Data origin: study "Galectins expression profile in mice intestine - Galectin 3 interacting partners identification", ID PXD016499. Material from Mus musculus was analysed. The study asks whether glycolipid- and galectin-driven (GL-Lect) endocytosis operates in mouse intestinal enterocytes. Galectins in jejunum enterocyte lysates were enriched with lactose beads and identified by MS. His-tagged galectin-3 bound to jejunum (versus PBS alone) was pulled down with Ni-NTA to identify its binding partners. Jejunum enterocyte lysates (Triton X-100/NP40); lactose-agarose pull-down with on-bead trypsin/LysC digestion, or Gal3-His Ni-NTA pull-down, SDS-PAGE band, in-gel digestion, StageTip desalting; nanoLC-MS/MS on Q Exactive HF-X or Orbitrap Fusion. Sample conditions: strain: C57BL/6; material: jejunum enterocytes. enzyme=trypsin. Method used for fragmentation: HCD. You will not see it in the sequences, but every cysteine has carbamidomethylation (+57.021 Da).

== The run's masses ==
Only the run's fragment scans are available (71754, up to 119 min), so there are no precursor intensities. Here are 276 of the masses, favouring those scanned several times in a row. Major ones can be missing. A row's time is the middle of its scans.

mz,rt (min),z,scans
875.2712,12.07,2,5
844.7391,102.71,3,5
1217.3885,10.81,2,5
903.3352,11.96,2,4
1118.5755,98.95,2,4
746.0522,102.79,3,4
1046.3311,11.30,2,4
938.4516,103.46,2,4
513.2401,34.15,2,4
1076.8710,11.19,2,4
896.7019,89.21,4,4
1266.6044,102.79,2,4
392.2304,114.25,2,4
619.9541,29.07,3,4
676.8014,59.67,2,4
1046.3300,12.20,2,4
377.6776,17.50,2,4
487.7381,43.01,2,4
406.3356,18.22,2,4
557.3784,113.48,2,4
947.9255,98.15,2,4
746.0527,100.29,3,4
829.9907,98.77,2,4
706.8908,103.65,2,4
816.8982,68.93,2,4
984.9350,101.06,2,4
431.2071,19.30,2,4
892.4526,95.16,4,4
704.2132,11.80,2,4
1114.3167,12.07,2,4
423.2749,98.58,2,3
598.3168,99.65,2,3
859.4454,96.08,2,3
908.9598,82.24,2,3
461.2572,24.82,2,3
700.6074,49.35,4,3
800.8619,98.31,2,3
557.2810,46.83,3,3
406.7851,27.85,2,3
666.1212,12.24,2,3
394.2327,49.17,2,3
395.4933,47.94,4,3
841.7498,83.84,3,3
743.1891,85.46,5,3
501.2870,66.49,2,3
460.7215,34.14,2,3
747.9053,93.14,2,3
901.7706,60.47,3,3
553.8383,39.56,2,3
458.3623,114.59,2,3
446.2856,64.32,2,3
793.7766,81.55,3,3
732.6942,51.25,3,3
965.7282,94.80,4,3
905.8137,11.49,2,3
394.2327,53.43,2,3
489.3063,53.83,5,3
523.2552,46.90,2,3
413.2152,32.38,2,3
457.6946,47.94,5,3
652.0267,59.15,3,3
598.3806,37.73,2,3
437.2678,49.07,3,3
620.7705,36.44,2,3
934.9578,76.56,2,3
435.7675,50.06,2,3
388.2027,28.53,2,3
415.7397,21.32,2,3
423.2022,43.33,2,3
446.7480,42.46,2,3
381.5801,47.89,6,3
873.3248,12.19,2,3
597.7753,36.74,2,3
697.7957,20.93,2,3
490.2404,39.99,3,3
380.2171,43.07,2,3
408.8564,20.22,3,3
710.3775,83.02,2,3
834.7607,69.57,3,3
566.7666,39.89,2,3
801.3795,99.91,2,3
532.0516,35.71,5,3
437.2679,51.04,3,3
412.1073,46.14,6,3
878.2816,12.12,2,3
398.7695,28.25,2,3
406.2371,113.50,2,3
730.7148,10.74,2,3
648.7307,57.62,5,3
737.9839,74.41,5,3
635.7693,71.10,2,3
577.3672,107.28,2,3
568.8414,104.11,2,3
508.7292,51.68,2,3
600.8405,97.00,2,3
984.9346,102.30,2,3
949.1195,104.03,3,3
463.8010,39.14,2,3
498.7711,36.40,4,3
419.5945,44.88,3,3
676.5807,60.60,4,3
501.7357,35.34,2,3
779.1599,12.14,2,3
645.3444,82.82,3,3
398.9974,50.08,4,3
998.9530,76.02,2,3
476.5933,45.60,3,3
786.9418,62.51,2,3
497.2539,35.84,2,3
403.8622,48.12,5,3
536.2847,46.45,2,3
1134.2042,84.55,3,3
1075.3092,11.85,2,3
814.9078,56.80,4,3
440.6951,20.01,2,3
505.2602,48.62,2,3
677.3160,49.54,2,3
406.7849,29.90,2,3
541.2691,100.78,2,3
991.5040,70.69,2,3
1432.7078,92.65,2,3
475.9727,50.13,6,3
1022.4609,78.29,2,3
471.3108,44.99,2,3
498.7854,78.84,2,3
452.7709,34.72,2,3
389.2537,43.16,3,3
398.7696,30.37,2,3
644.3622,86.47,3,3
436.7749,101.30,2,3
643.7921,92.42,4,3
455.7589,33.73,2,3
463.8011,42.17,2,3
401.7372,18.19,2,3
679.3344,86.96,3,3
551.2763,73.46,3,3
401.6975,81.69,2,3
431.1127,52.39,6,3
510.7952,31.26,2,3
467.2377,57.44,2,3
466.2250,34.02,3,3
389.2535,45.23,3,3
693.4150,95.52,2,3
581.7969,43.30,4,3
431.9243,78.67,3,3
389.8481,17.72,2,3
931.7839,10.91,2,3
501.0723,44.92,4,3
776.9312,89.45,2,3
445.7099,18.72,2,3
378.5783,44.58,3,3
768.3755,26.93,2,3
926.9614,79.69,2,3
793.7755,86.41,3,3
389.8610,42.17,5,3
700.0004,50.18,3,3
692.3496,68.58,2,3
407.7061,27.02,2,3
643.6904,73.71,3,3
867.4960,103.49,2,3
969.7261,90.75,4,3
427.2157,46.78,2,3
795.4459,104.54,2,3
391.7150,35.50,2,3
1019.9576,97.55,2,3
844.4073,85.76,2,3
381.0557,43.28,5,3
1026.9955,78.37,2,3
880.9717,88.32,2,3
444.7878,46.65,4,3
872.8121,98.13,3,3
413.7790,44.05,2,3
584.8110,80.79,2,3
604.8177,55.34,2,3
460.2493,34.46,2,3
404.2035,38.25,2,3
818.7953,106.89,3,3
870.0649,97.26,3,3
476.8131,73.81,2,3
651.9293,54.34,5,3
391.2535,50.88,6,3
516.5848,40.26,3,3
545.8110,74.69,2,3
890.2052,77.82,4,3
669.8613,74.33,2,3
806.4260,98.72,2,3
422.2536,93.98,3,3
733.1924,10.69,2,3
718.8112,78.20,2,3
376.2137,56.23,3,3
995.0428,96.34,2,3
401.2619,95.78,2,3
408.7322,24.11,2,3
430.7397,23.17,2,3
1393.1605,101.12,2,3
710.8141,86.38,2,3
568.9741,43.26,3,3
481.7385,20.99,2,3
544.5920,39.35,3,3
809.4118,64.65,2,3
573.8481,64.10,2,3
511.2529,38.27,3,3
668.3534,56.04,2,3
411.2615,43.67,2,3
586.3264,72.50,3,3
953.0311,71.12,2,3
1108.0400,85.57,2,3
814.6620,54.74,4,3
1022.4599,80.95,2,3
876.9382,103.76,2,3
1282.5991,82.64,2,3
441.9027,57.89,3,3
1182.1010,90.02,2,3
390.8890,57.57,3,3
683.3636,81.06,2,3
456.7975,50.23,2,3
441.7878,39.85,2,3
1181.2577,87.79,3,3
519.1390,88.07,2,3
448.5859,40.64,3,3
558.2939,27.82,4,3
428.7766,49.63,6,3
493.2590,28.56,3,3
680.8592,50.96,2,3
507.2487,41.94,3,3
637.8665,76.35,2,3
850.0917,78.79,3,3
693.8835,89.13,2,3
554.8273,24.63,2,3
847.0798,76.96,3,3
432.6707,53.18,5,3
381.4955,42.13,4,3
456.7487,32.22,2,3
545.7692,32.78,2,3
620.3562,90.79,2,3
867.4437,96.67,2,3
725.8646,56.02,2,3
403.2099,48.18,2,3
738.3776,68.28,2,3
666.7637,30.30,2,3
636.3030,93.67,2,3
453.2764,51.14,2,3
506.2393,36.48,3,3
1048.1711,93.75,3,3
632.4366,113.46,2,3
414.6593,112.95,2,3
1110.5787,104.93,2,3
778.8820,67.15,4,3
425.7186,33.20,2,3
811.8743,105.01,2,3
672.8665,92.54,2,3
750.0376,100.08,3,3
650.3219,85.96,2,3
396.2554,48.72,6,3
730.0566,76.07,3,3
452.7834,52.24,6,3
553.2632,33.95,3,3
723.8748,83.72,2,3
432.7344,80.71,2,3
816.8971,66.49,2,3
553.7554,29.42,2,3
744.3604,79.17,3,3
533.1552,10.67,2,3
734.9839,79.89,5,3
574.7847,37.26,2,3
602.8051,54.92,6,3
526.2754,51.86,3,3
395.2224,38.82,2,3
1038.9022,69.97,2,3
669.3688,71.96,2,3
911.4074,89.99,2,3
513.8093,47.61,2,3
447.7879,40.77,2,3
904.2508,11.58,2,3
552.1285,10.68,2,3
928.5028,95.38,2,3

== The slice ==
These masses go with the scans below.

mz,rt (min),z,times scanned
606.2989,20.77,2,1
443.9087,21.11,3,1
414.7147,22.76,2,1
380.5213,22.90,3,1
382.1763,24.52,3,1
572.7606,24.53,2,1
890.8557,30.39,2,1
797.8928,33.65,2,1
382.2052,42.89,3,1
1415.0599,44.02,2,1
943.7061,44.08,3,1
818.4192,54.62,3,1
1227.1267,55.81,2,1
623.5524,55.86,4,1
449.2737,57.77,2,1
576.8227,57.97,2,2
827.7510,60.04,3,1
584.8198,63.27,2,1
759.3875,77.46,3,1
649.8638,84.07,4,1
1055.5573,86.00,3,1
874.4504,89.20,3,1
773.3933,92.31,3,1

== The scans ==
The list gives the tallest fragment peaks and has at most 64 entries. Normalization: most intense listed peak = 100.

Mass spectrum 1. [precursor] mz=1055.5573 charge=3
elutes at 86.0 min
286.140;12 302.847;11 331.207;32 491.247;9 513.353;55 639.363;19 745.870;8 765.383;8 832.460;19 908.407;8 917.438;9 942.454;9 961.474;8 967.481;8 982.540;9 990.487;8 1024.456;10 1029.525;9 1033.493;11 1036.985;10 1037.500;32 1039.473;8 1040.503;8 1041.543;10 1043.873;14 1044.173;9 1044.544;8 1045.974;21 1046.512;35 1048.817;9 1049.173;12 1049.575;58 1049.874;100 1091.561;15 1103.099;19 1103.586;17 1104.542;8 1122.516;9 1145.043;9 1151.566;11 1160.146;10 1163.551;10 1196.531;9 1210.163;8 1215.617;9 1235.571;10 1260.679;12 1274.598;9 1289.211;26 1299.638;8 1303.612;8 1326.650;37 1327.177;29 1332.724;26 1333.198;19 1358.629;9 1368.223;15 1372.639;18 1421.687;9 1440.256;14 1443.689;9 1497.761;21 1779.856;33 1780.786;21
Call: [Acetyl]-KDGSASGTTLLEALDCILPPTRPTDKPLR (30%) or K[Acetyl]DGSASGTTLLEALDCILPPTRPTDKPLR (5%)
Fragment assignments for the first candidate: 286.14 b_2, 513.35 y_4, 639.36 y_11^2, 832.46 y_14^2, 942.45 b_10-H2O, 1041.54 b_20^2, 1049.58 p-H2O^3, 1049.87 p-NH3^3, 1103.10 y_19^2, 1210.16 y_21^2, 1260.68 y_22^2, 1289.21 y_23^2, 1326.65 b_25^2, 1332.72 y_24^2, 1368.22 y_25^2, 1440.26 y_27^2, 1497.76 y_28^2

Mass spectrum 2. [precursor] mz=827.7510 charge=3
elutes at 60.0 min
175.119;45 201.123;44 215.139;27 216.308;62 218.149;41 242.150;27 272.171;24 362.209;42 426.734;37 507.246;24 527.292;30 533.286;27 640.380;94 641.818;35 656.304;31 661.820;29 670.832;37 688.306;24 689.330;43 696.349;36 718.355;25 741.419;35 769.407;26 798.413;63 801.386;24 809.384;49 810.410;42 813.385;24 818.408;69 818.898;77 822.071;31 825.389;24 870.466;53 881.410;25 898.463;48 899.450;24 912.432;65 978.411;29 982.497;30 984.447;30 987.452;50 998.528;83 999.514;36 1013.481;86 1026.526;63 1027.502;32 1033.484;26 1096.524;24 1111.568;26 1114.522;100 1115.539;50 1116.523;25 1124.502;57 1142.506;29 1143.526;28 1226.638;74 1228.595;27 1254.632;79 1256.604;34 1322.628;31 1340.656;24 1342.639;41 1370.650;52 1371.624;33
Call: RIQEIT[Formyl]EQLDITTSEYEKEK (70%) or RIQEITEQLDIT[Formyl]TSEYEKEK (10%)
Fragment assignments for the first candidate: 507.25 y_8^2, 527.29 b_4, 533.29 y_4, 640.38 b_5, 696.35 y_5, 769.41 b_6, 822.07 p-NH3^3, 825.39 y_6, 870.47 a_7, 898.46 b_7, 912.43 y_7, 998.53 a_8, 1013.48 y_8, 1026.53 b_8, 1033.48 y_17-H2O^2, 1096.52 y_9-H2O, 1114.52 y_9, 1226.64 a_10, 1254.63 b_10, 1342.64 y_11

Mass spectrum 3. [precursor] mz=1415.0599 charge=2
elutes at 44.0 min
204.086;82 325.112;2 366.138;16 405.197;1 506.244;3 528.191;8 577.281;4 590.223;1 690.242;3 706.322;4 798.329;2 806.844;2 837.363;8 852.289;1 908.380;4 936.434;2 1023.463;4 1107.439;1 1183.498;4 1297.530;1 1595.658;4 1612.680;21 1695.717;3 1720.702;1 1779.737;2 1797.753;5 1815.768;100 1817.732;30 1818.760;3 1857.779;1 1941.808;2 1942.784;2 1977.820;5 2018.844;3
Call: SDIN[Glycan:HexNAc2Hex5]CSVMEATEEK (90%)
Fragment assignments: 204.09 HexNAc oxonium, 366.14 HexHexNAc oxonium, 405.20 y_3, 506.24 y_4, 528.19 Hex2HexNAc oxonium, 577.28 y_5, 590.22 b_5, 706.32 y_6, 806.84 Y0^2, 837.36 y_7, 908.38 Y1^2, 936.43 y_8, 1023.46 y_9, 1107.44 b_10, 1183.50 y_10, 1297.53 y_11, 1612.68 Y0, 1815.77 Y1, 2018.84 Y2

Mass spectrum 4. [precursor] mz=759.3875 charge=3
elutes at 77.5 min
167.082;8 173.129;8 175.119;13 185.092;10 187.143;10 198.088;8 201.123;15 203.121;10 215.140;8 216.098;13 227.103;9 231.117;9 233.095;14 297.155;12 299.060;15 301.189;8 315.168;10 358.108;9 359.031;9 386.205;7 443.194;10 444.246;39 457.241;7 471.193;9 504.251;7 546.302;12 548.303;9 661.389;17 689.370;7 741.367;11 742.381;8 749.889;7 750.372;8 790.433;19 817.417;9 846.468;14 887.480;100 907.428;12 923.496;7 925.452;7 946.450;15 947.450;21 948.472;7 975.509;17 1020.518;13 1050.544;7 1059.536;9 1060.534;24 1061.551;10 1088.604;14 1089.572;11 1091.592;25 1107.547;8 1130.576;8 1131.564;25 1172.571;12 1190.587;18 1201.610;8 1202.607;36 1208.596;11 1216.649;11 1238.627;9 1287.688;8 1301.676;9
Call: EMDIVVHTLSTYPELNSSIK (90%)
Fragment assignments: 233.10 a_2, 358.11 b_3-H2O, 444.25 y_8^2, 471.19 b_4-H2O, 548.30 y_5, 661.39 y_6, 790.43 y_7, 887.48 y_8, 907.43 b_8-H2O, 925.45 b_8, 1020.52 b_9-H2O, 1050.54 y_9, 1107.55 b_10-H2O, 1208.60 b_11-H2O, 1238.63 y_11
Probable second peptide in the scan: NTVAAIEEALDVDR (2+), giving 175.12 y_1, 216.10 b_2, 315.17 b_3, 386.21 b_4, 457.24 b_5, 946.45 y_8, 1059.54 y_9, 1130.58 y_10, 1201.61 y_11

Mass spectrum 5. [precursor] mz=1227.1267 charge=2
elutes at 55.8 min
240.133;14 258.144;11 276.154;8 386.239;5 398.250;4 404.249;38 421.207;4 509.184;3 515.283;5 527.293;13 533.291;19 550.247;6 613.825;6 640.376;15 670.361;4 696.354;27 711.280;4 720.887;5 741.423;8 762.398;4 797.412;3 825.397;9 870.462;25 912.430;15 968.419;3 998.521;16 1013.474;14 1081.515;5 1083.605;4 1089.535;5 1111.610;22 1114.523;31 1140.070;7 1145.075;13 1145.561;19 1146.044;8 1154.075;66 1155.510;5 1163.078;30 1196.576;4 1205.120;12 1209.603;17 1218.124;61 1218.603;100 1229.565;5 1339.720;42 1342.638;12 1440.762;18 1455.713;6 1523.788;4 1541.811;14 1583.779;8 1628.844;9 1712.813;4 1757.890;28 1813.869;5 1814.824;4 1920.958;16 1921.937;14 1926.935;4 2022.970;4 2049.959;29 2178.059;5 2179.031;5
Call: RIQEITEQLDITTSEYEKEK (99%)
Fragment assignments: 258.14 y_2-H2O, 276.15 y_2, 386.24 y_3-H2O, 398.25 b_3, 404.25 y_3, 421.21 int. YEK, 509.18 int. SEYE, 515.28 y_4-H2O, 527.29 b_4, 533.29 y_4, 550.25 int. EYEK, 613.83 b_10^2, 640.38 b_5, 670.36 b_11^2, 696.35 y_5, 720.89 b_12^2, 741.42 b_6, 762.40 b_13-H2O^2, 825.40 y_6, 870.46 b_7, 912.43 y_7, 998.52 b_8, 1013.47 y_8, 1083.61 a_9, 1089.54 b_18^2, 1111.61 b_9, 1114.52 y_9, 1140.07 y_19-H2O^2, 1145.08 b_19-H2O^2, 1145.56 b_19-NH3^2, 1154.08 b_19^2, 1209.60 b_10-NH3, 1218.12 p-H2O^2, 1218.60 p-NH3^2, 1339.72 b_11, 1342.64 y_11, 1440.76 b_12, 1455.71 y_12, 1523.79 b_13-H2O, 1541.81 b_13, 1583.78 y_13, 1628.84 b_14, 1712.81 y_14, 1757.89 b_15, 1813.87 y_15, 1920.96 b_16, 1926.94 y_16, 2178.06 b_18

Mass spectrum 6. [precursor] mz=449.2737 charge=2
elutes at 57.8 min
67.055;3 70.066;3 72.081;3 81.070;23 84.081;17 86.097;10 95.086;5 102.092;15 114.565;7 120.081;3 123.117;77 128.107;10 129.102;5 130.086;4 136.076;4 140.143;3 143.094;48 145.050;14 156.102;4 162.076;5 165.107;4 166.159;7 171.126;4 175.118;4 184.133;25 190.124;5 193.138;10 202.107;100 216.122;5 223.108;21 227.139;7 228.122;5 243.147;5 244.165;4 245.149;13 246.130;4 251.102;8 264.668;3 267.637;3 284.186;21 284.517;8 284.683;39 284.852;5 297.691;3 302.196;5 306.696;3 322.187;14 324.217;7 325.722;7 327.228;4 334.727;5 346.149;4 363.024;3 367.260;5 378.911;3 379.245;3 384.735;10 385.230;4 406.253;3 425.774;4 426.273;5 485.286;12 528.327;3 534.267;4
Call: unassigned

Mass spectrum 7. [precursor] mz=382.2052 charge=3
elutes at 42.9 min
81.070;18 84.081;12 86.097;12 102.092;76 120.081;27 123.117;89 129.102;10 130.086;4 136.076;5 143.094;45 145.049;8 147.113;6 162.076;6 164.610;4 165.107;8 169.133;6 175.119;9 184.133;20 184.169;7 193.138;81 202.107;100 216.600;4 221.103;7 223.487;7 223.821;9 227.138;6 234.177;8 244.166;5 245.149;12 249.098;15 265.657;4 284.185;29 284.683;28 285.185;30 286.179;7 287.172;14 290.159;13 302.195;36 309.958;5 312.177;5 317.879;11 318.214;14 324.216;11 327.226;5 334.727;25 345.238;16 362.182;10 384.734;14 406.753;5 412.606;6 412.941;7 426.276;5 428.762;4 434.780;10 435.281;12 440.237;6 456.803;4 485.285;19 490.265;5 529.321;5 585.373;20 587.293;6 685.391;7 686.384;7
Call: [Gln->pyro-Glu]-QHLPVFQHR (90%)
Fragment assignments: 86.10 imm(L/I), 120.08 imm(F), 175.12 y_1, 221.10 a_2, 249.10 b_2, 312.18 y_2, 362.18 b_3, 440.24 y_3

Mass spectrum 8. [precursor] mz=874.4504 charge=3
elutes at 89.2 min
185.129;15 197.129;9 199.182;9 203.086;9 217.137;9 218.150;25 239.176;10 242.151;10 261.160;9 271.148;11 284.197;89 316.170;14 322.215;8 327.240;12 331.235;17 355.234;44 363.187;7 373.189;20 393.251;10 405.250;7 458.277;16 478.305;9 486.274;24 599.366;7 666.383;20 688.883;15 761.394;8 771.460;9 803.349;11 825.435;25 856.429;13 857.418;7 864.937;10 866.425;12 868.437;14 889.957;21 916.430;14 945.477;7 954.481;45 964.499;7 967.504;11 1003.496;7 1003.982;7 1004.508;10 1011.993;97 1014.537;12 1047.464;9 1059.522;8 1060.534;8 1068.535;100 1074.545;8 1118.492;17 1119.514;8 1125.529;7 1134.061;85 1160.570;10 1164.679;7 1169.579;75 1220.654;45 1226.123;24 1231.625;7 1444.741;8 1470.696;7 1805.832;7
Call: GILAMLDEECLRPGVVSDSTFLAK (99%)
Fragment assignments: 185.13 int. LA, 203.09 int. AM, 218.15 y_2, 261.16 int. FL, 284.20 b_3, 316.17 int. LAM, 327.24 a_4, 331.24 y_3, 355.23 b_4, 458.28 a_5, 478.31 y_4, 486.27 b_5, 599.37 b_6, 666.38 y_6, 688.88 y_13^2, 825.44 y_15^2, 868.44 y_8, 889.96 y_16^2, 945.48 y_17-H2O^2, 954.48 y_17^2, 967.50 y_9, 1003.50 y_18-NH3^2, 1011.99 y_18^2, 1059.52 y_19-H2O^2, 1068.54 y_19^2, 1125.53 y_20-NH3^2, 1134.06 y_20^2, 1160.57 y_21-H2O^2, 1169.58 y_21^2, 1220.65 y_12, 1226.12 y_22^2

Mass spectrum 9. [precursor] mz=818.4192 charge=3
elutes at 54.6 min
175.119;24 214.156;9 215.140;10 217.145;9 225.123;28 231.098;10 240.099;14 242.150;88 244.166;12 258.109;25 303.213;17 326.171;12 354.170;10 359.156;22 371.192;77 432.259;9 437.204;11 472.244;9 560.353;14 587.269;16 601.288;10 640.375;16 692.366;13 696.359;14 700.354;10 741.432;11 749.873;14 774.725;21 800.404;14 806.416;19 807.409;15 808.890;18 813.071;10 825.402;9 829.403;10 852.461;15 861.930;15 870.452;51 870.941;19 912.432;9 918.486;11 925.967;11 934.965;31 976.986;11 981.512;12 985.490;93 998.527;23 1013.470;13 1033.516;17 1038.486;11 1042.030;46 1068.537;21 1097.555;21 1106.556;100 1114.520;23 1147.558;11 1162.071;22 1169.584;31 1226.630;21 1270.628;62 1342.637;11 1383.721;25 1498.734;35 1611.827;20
Call: unassigned

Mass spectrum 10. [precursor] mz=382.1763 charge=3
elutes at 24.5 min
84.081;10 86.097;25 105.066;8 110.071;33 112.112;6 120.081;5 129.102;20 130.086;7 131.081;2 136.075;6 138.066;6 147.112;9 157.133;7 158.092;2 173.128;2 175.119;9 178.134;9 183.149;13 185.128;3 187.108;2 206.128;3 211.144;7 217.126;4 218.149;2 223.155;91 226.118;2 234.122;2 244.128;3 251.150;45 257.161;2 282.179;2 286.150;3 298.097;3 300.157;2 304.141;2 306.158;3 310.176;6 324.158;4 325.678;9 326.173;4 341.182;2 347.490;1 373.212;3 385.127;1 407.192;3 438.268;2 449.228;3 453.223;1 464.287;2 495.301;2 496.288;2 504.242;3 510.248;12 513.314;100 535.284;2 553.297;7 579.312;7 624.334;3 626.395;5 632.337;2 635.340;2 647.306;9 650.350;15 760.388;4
Call: SCHLHGFMR (99%)
Fragment assignments: 86.10 imm(L/I), 110.07 imm(H), 120.08 imm(F), 158.09 y_1-NH3, 175.12 y_1, 306.16 y_2, 324.16 y_5^2, 385.13 b_3, 449.23 y_7^2, 453.22 y_3, 510.25 y_4, 647.31 y_5, 760.39 y_6

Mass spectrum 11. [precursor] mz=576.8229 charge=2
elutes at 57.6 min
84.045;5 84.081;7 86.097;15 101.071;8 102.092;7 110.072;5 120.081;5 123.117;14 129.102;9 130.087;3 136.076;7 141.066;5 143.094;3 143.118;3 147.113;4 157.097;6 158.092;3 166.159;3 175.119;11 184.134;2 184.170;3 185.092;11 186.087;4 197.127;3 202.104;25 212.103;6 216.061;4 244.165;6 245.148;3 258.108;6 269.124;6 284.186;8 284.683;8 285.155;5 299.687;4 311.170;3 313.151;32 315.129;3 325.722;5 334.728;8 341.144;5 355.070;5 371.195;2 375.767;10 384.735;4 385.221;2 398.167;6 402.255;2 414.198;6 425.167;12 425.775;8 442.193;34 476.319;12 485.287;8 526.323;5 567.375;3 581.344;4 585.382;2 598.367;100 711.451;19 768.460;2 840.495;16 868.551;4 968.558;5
Call: [Delta:H(2)C(2)]-TGQEIPVNLR (85%)
Fragment assignments: 84.05 imm(E-H2O), 86.10 imm(L/I), 101.07 imm(Q), 157.10 a_2, 158.09 y_1-NH3, 175.12 y_1, 185.09 b_2, 186.09 int. GQ, 197.13 int. PV, 258.11 int. QE, 285.16 a_3, 299.69 y_5^2, 311.17 int. PVN, 313.15 b_3, 315.13 int. GQE, 371.20 int. QEI, 385.22 y_3-NH3, 414.20 a_4, 425.17 b_4-NH3, 442.19 b_4, 581.34 y_5-NH3, 598.37 y_5, 711.45 y_6, 840.50 y_7, 968.56 y_8

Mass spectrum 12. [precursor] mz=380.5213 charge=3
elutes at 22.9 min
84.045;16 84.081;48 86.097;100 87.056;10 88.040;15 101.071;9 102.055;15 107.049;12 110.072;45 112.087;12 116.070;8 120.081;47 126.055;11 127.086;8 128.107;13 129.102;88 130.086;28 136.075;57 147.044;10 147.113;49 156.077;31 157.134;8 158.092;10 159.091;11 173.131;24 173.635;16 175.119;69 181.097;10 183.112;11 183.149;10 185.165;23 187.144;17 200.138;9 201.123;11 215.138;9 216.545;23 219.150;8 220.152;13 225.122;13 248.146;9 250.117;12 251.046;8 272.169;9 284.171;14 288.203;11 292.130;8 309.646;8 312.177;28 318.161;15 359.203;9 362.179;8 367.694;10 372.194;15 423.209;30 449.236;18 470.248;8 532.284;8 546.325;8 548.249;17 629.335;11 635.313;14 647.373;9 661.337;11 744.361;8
Call: NYQVWHHR (99%)
Fragment assignments: 84.05 imm(Q-NH3), 87.06 a_1, 101.07 imm(Q), 110.07 imm(H), 112.09 imm(R-NH3), 136.08 imm(Y), 158.09 y_1-NH3, 159.09 imm(W), 175.12 y_1, 225.12 y_3^2, 250.12 a_2, 309.65 y_4-NH3^2, 312.18 y_2, 318.16 y_4^2, 367.69 y_5^2, 423.21 y_6-NH3^2, 449.24 y_3, 635.31 y_4

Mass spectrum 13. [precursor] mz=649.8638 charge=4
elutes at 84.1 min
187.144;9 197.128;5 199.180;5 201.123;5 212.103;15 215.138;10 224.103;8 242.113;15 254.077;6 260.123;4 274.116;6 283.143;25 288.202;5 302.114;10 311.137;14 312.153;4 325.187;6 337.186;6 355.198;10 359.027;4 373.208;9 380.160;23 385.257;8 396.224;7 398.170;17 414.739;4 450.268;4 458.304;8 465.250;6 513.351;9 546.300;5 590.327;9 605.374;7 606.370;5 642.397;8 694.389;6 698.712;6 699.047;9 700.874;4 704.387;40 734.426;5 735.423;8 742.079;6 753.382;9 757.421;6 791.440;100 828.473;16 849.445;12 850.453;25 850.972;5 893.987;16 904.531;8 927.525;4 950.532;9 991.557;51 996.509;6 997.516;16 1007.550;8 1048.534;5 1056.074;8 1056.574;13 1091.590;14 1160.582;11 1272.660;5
Call: GTTLIPNLSSVLKDETVWEKPLR (99%)
Fragment assignments: 242.11 b_3-H2O, 260.12 b_3, 288.20 y_2, 325.19 int. IPN, 355.20 b_4-H2O, 373.21 b_4, 385.26 y_3, 414.74 y_6^2, 513.35 y_4, 642.40 y_5, 700.87 y_11^2, 704.39 y_18^3, 742.08 y_19^3, 757.42 y_12^2, 828.47 y_6, 893.99 y_15^2, 927.53 y_7, 950.53 y_16^2, 1007.55 y_17^2, 1056.07 y_18^2, 1056.57 y_18^2 iso1, 1272.66 y_10

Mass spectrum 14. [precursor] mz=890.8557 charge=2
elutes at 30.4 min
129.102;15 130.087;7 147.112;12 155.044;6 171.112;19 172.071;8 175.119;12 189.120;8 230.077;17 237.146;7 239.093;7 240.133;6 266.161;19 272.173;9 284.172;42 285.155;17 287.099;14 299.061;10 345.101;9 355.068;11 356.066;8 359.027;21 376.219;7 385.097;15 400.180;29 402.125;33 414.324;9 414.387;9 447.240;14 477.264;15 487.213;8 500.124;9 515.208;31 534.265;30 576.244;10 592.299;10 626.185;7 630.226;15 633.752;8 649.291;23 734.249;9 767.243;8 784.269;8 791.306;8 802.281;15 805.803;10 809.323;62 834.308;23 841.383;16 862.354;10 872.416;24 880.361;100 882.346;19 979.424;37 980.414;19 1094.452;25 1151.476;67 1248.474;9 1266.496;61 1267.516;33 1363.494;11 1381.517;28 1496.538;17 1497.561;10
Call: IGNDDN[Deamidated]GDVACDSYHK (99%)
Fragment assignments: 129.10 y_1-H2O, 130.09 y_1-NH3, 147.11 y_1, 171.11 b_2, 172.07 int. GN, 230.08 int. ND, 266.16 y_2-H2O, 284.17 y_2, 285.16 b_3, 287.10 int. GND, 345.10 int. NDD, 400.18 b_4, 402.13 int. GNDD, 447.24 y_3, 487.21 a_5, 515.21 b_5, 534.27 y_4, 576.24 y_10^2, 630.23 b_6, 633.75 y_11^2, 649.29 y_5, 784.27 b_8-H2O, 791.31 y_6-H2O, 802.28 b_8, 805.80 y_14^2, 809.32 y_6, 834.31 y_15^2, 862.35 y_7-H2O, 880.36 y_7, 882.35 p-NH3^2, 979.42 y_8, 1094.45 y_9, 1151.48 y_10, 1248.47 y_11-H2O, 1266.50 y_11, 1381.52 y_12, 1496.54 y_13, 1497.56 b_14

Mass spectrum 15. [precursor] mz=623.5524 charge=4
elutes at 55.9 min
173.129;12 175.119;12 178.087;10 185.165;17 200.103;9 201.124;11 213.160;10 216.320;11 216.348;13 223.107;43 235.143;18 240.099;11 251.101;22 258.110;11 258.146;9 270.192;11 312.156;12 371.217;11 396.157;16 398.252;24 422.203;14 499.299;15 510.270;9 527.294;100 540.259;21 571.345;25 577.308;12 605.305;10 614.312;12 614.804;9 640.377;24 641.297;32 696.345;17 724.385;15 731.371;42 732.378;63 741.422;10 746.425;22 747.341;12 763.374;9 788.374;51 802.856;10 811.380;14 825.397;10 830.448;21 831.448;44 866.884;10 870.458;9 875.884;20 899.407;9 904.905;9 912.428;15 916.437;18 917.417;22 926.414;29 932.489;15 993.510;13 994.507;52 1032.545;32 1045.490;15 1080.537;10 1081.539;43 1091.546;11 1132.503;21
Relative to scan 5, this peptide measures about 37.94 Da heavier. Recurring here: scan 5's b_3, b_4, b_5, b_6, b_7, y_5, y_6 and y_7.
Call: RIQEITEQLDITTSEYEKEK with a calcium ion in place of two protons (+37.947 Da) (unlocalised) (90%)
Fragment assignments: 258.15 y_2-H2O, 270.19 b_2, 371.22 b_6^2, 398.25 b_3, 499.30 a_4, 510.27 b_4-NH3, 527.29 b_4, 605.31 y_10-H2O^2, 614.31 y_10^2, 640.38 b_5, 696.35 y_5, 741.42 b_6, 747.34 y_12^2, 802.86 y_13-NH3^2, 825.40 y_6, 866.88 y_14-H2O^2, 870.46 b_7, 875.88 y_14^2, 912.43 y_7, 917.42 y_15-H2O^2, 926.41 y_15^2

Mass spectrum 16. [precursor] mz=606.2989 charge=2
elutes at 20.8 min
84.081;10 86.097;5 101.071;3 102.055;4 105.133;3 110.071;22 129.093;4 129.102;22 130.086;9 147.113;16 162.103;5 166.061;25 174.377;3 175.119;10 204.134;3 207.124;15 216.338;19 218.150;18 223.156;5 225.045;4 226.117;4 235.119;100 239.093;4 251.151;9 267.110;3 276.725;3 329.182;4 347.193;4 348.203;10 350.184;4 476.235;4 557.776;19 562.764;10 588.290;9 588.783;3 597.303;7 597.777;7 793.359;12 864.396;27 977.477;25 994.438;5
Call: PHLATSEEEAK (99%)
Fragment assignments: 84.08 imm(K-NH3), 86.10 imm(L/I), 102.06 imm(E), 110.07 imm(H), 129.10 y_1-H2O, 130.09 y_1-NH3, 147.11 y_1, 207.12 a_2, 218.15 y_2, 223.16 int. HL-CO, 235.12 b_2, 251.15 int. HL, 329.18 y_3-H2O, 347.19 y_3, 348.20 b_3, 476.24 y_4, 557.78 y_10^2, 793.36 y_7, 864.40 y_8, 977.48 y_9

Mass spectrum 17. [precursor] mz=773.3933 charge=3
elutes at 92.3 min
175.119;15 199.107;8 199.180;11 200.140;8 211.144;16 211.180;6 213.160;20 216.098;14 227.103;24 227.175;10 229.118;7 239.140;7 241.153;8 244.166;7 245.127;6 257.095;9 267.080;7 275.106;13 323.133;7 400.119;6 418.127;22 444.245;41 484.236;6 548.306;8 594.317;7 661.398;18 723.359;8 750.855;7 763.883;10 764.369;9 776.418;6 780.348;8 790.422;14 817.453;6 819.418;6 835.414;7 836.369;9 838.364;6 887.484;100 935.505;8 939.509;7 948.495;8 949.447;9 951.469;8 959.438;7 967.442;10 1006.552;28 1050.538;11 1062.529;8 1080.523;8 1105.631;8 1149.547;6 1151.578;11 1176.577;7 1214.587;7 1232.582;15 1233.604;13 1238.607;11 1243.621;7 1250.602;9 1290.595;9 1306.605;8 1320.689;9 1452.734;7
Relative to scan 4, the neutral mass is about 42.02 Da heavier. The peaks in common include that scan's y_5, y_6, y_7, y_8, y_8^2, y_9 and y_11.
Call: [Delta:H(2)C(2)]-EM[Oxidation]DIVVHTLSTYPELNSSIK (80%)
Fragment assignments: 199.11 int. PE-CO, 213.16 int. IV, 227.10 int. PE, 229.12 int. DI, 275.11 a_2, 400.12 b_3-H2O, 418.13 b_3, 444.25 y_8^2, 484.24 b_8^2, 548.31 y_5, 661.40 y_6, 790.42 y_7, 887.48 y_8, 949.45 b_8-H2O, 967.44 b_8, 1050.54 y_9, 1062.53 b_9-H2O, 1080.52 b_9, 1149.55 b_10-H2O, 1151.58 y_10, 1238.61 y_11, 1250.60 b_11-H2O, 1452.73 y_13

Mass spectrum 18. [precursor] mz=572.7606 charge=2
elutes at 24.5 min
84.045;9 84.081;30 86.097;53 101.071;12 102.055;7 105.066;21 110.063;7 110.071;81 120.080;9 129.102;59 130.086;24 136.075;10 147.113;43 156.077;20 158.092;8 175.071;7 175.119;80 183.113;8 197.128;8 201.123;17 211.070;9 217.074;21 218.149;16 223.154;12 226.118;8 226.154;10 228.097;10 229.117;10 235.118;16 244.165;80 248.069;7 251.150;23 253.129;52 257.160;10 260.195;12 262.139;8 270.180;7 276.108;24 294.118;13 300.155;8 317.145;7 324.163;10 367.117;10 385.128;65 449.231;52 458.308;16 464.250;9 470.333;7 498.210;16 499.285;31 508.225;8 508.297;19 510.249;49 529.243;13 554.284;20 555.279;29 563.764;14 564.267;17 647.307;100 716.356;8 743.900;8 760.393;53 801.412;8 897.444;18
The same neutral mass as scan 10, at another charge and at about the same time. The peaks in common include that scan's b_3, y_1, y_4, y_5, y_6 and y_7^2.
Call: SCHLHGFMR (99%)
Fragment assignments: 86.10 imm(L/I), 110.07 imm(H), 120.08 imm(F), 158.09 y_1-NH3, 175.12 y_1, 223.15 int. HL-CO, 248.07 b_2, 251.15 int. HL, 367.12 b_3-H2O, 385.13 b_3, 449.23 y_7^2, 498.21 b_4, 510.25 y_4, 529.24 y_8^2, 647.31 y_5, 760.39 y_6, 897.44 y_7

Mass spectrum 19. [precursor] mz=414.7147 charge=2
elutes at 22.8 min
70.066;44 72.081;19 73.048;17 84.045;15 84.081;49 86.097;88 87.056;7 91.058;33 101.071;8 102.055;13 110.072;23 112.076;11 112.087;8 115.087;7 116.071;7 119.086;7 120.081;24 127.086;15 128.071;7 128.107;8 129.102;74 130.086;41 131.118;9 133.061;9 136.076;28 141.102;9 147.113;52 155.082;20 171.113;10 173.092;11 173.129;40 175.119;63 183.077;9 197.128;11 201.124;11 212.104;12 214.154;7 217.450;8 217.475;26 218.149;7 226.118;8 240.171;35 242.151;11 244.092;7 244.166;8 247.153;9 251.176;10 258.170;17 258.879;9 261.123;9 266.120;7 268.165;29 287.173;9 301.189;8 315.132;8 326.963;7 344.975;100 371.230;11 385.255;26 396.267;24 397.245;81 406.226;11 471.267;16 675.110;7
Call: no reliable match

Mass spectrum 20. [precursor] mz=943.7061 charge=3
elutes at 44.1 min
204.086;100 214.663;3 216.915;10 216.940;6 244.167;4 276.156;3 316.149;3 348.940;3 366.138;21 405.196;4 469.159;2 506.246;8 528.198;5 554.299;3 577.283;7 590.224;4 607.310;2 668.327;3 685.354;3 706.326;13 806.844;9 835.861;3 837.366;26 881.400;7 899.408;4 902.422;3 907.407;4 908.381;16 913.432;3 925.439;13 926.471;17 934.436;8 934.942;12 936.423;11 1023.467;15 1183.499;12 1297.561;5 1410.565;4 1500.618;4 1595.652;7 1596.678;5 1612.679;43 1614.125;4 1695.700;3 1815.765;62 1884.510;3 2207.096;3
Call: SDIN[Glycan:HexNAc2Hex5]CSVMEATEEK (90%)
Fragment assignments: 204.09 HexNAc oxonium, 276.16 y_2, 316.15 b_3, 366.14 HexHexNAc oxonium, 405.20 y_3, 506.25 y_4, 528.20 Hex2HexNAc oxonium, 577.28 y_5, 590.22 b_5, 706.33 y_6, 806.84 Y0^2, 837.37 y_7, 908.38 Y1^2, 1023.47 y_9, 1183.50 y_10, 1612.68 Y0, 1815.77 Y1

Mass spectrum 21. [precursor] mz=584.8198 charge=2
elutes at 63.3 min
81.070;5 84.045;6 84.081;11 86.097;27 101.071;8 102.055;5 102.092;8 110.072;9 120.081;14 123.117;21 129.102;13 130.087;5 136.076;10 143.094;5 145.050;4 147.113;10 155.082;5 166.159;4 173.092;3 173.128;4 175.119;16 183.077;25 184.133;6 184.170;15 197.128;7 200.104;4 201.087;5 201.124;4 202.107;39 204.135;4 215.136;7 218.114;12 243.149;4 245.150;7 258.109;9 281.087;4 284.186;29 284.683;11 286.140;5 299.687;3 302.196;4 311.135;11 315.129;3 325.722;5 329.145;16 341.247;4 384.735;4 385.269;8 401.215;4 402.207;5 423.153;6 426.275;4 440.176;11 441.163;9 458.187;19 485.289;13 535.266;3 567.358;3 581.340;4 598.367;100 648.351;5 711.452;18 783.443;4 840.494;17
Relative to scan 11, the neutral mass is about 15.99 Da heavier. Recurring here: that scan's y_1, y_5, y_5^2, y_6 and y_7. Moved by the same mass: scan 11's b_2 to 201.09, b_3 to 329.15, b_4 to 458.19.
Call: [Acetyl]-TGQEIPVNLR (80%)
Fragment assignments: 84.05 imm(E-H2O), 86.10 imm(L/I), 101.07 imm(Q), 102.06 imm(E), 173.09 a_2, 175.12 y_1, 183.08 b_2-H2O, 197.13 int. PV, 201.09 b_2, 258.11 int. QE, 299.69 y_5^2, 311.14 b_3-H2O, 315.13 int. GQE, 329.15 b_3, 440.18 b_4-H2O, 441.16 b_4-NH3, 458.19 b_4, 581.34 y_5-NH3, 598.37 y_5, 711.45 y_6, 840.49 y_7

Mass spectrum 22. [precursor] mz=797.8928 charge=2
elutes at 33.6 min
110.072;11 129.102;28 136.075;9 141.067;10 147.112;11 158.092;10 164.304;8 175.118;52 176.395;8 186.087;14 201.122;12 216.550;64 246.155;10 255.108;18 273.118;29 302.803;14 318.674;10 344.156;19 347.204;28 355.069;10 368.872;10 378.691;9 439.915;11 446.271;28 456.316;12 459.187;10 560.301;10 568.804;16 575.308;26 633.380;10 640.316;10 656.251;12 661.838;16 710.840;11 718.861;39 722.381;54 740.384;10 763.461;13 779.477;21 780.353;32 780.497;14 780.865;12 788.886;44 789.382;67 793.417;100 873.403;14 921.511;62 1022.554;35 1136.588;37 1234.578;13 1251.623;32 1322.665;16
Call: GTNADNTKAFEVTAR (99%)
Fragment assignments: 141.07 b_2-H2O, 158.09 y_1-NH3, 175.12 y_1, 186.09 int. NA, 201.12 int. VT, 246.16 y_2, 255.11 b_3-H2O, 273.12 b_3, 344.16 b_4, 347.20 y_3, 446.27 y_4, 459.19 b_5, 560.30 y_10-NH3^2, 568.80 y_10^2, 575.31 y_5, 656.25 b_7-H2O, 661.84 y_12^2, 710.84 b_14^2, 718.86 y_13^2, 722.38 y_6, 788.89 p-H2O^2, 789.38 p-NH3^2, 793.42 y_7, 873.40 b_9, 921.51 y_8, 1022.55 y_9, 1136.59 y_10, 1251.62 y_11, 1322.67 y_12

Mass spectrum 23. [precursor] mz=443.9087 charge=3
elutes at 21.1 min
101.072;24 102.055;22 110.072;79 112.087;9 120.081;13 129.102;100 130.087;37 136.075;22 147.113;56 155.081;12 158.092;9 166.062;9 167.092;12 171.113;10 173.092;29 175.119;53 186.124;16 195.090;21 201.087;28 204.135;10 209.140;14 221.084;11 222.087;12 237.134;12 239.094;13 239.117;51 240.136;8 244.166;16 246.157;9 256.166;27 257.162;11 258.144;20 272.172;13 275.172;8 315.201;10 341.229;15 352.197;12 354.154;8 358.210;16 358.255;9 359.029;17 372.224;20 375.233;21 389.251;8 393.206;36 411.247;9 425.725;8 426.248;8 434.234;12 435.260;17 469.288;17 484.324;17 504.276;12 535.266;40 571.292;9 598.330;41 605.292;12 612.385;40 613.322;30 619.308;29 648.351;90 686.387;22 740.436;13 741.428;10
Call: RLAQELDDGKGK (99%)
Fragment assignments: 101.07 imm(Q), 102.06 imm(E), 112.09 imm(R-NH3), 129.10 y_1-H2O, 130.09 y_1-NH3, 147.11 y_1, 186.12 y_2-H2O, 204.14 y_2, 315.20 y_3-NH3, 341.23 b_3, 372.22 y_4-NH3, 389.25 y_4, 469.29 b_4, 504.28 y_5, 598.33 b_5, 619.31 y_6

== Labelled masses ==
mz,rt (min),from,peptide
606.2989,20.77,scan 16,PHLATSEEEAK
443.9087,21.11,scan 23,RLAQELDDGKGK
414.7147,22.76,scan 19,no label
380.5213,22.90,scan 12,NYQVWHHR
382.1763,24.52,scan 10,SCHLHGFMR
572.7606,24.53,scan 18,SCHLHGFMR
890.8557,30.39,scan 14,IGNDDN[Deamidated]GDVACDSYHK
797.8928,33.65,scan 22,GTNADNTKAFEVTAR
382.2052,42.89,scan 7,[Gln->pyro-Glu]-QHLPVFQHR
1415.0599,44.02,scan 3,SDIN[Glycan:HexNAc2Hex5]CSVMEATEEK
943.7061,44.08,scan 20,SDIN[Glycan:HexNAc2Hex5]CSVMEATEEK
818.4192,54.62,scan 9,no label
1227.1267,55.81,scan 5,RIQEITEQLDITTSEYEKEK
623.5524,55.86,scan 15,"RIQEITEQLDITTSEYEKEK and a calcium ion in place of two protons (+37.947 Da), position not fixed by the fragments"
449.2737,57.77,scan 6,no label
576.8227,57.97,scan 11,[Delta:H(2)C(2)]-TGQEIPVNLR
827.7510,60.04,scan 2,RIQEIT[Formyl]EQLDITTSEYEKEK (uncertain)
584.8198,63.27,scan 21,[Acetyl]-TGQEIPVNLR (uncertain)
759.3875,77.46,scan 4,EMDIVVHTLSTYPELNSSIK
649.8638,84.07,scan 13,GTTLIPNLSSVLKDETVWEKPLR
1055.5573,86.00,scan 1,[Acetyl]-KDGSASGTTLLEALDCILPPTRPTDKPLR (only a guess)
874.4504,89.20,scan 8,GILAMLDEECLRPGVVSDSTFLAK
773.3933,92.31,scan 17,[Delta:H(2)C(2)]-EM[Oxidation]DIVVHTLSTYPELNSSIK (uncertain)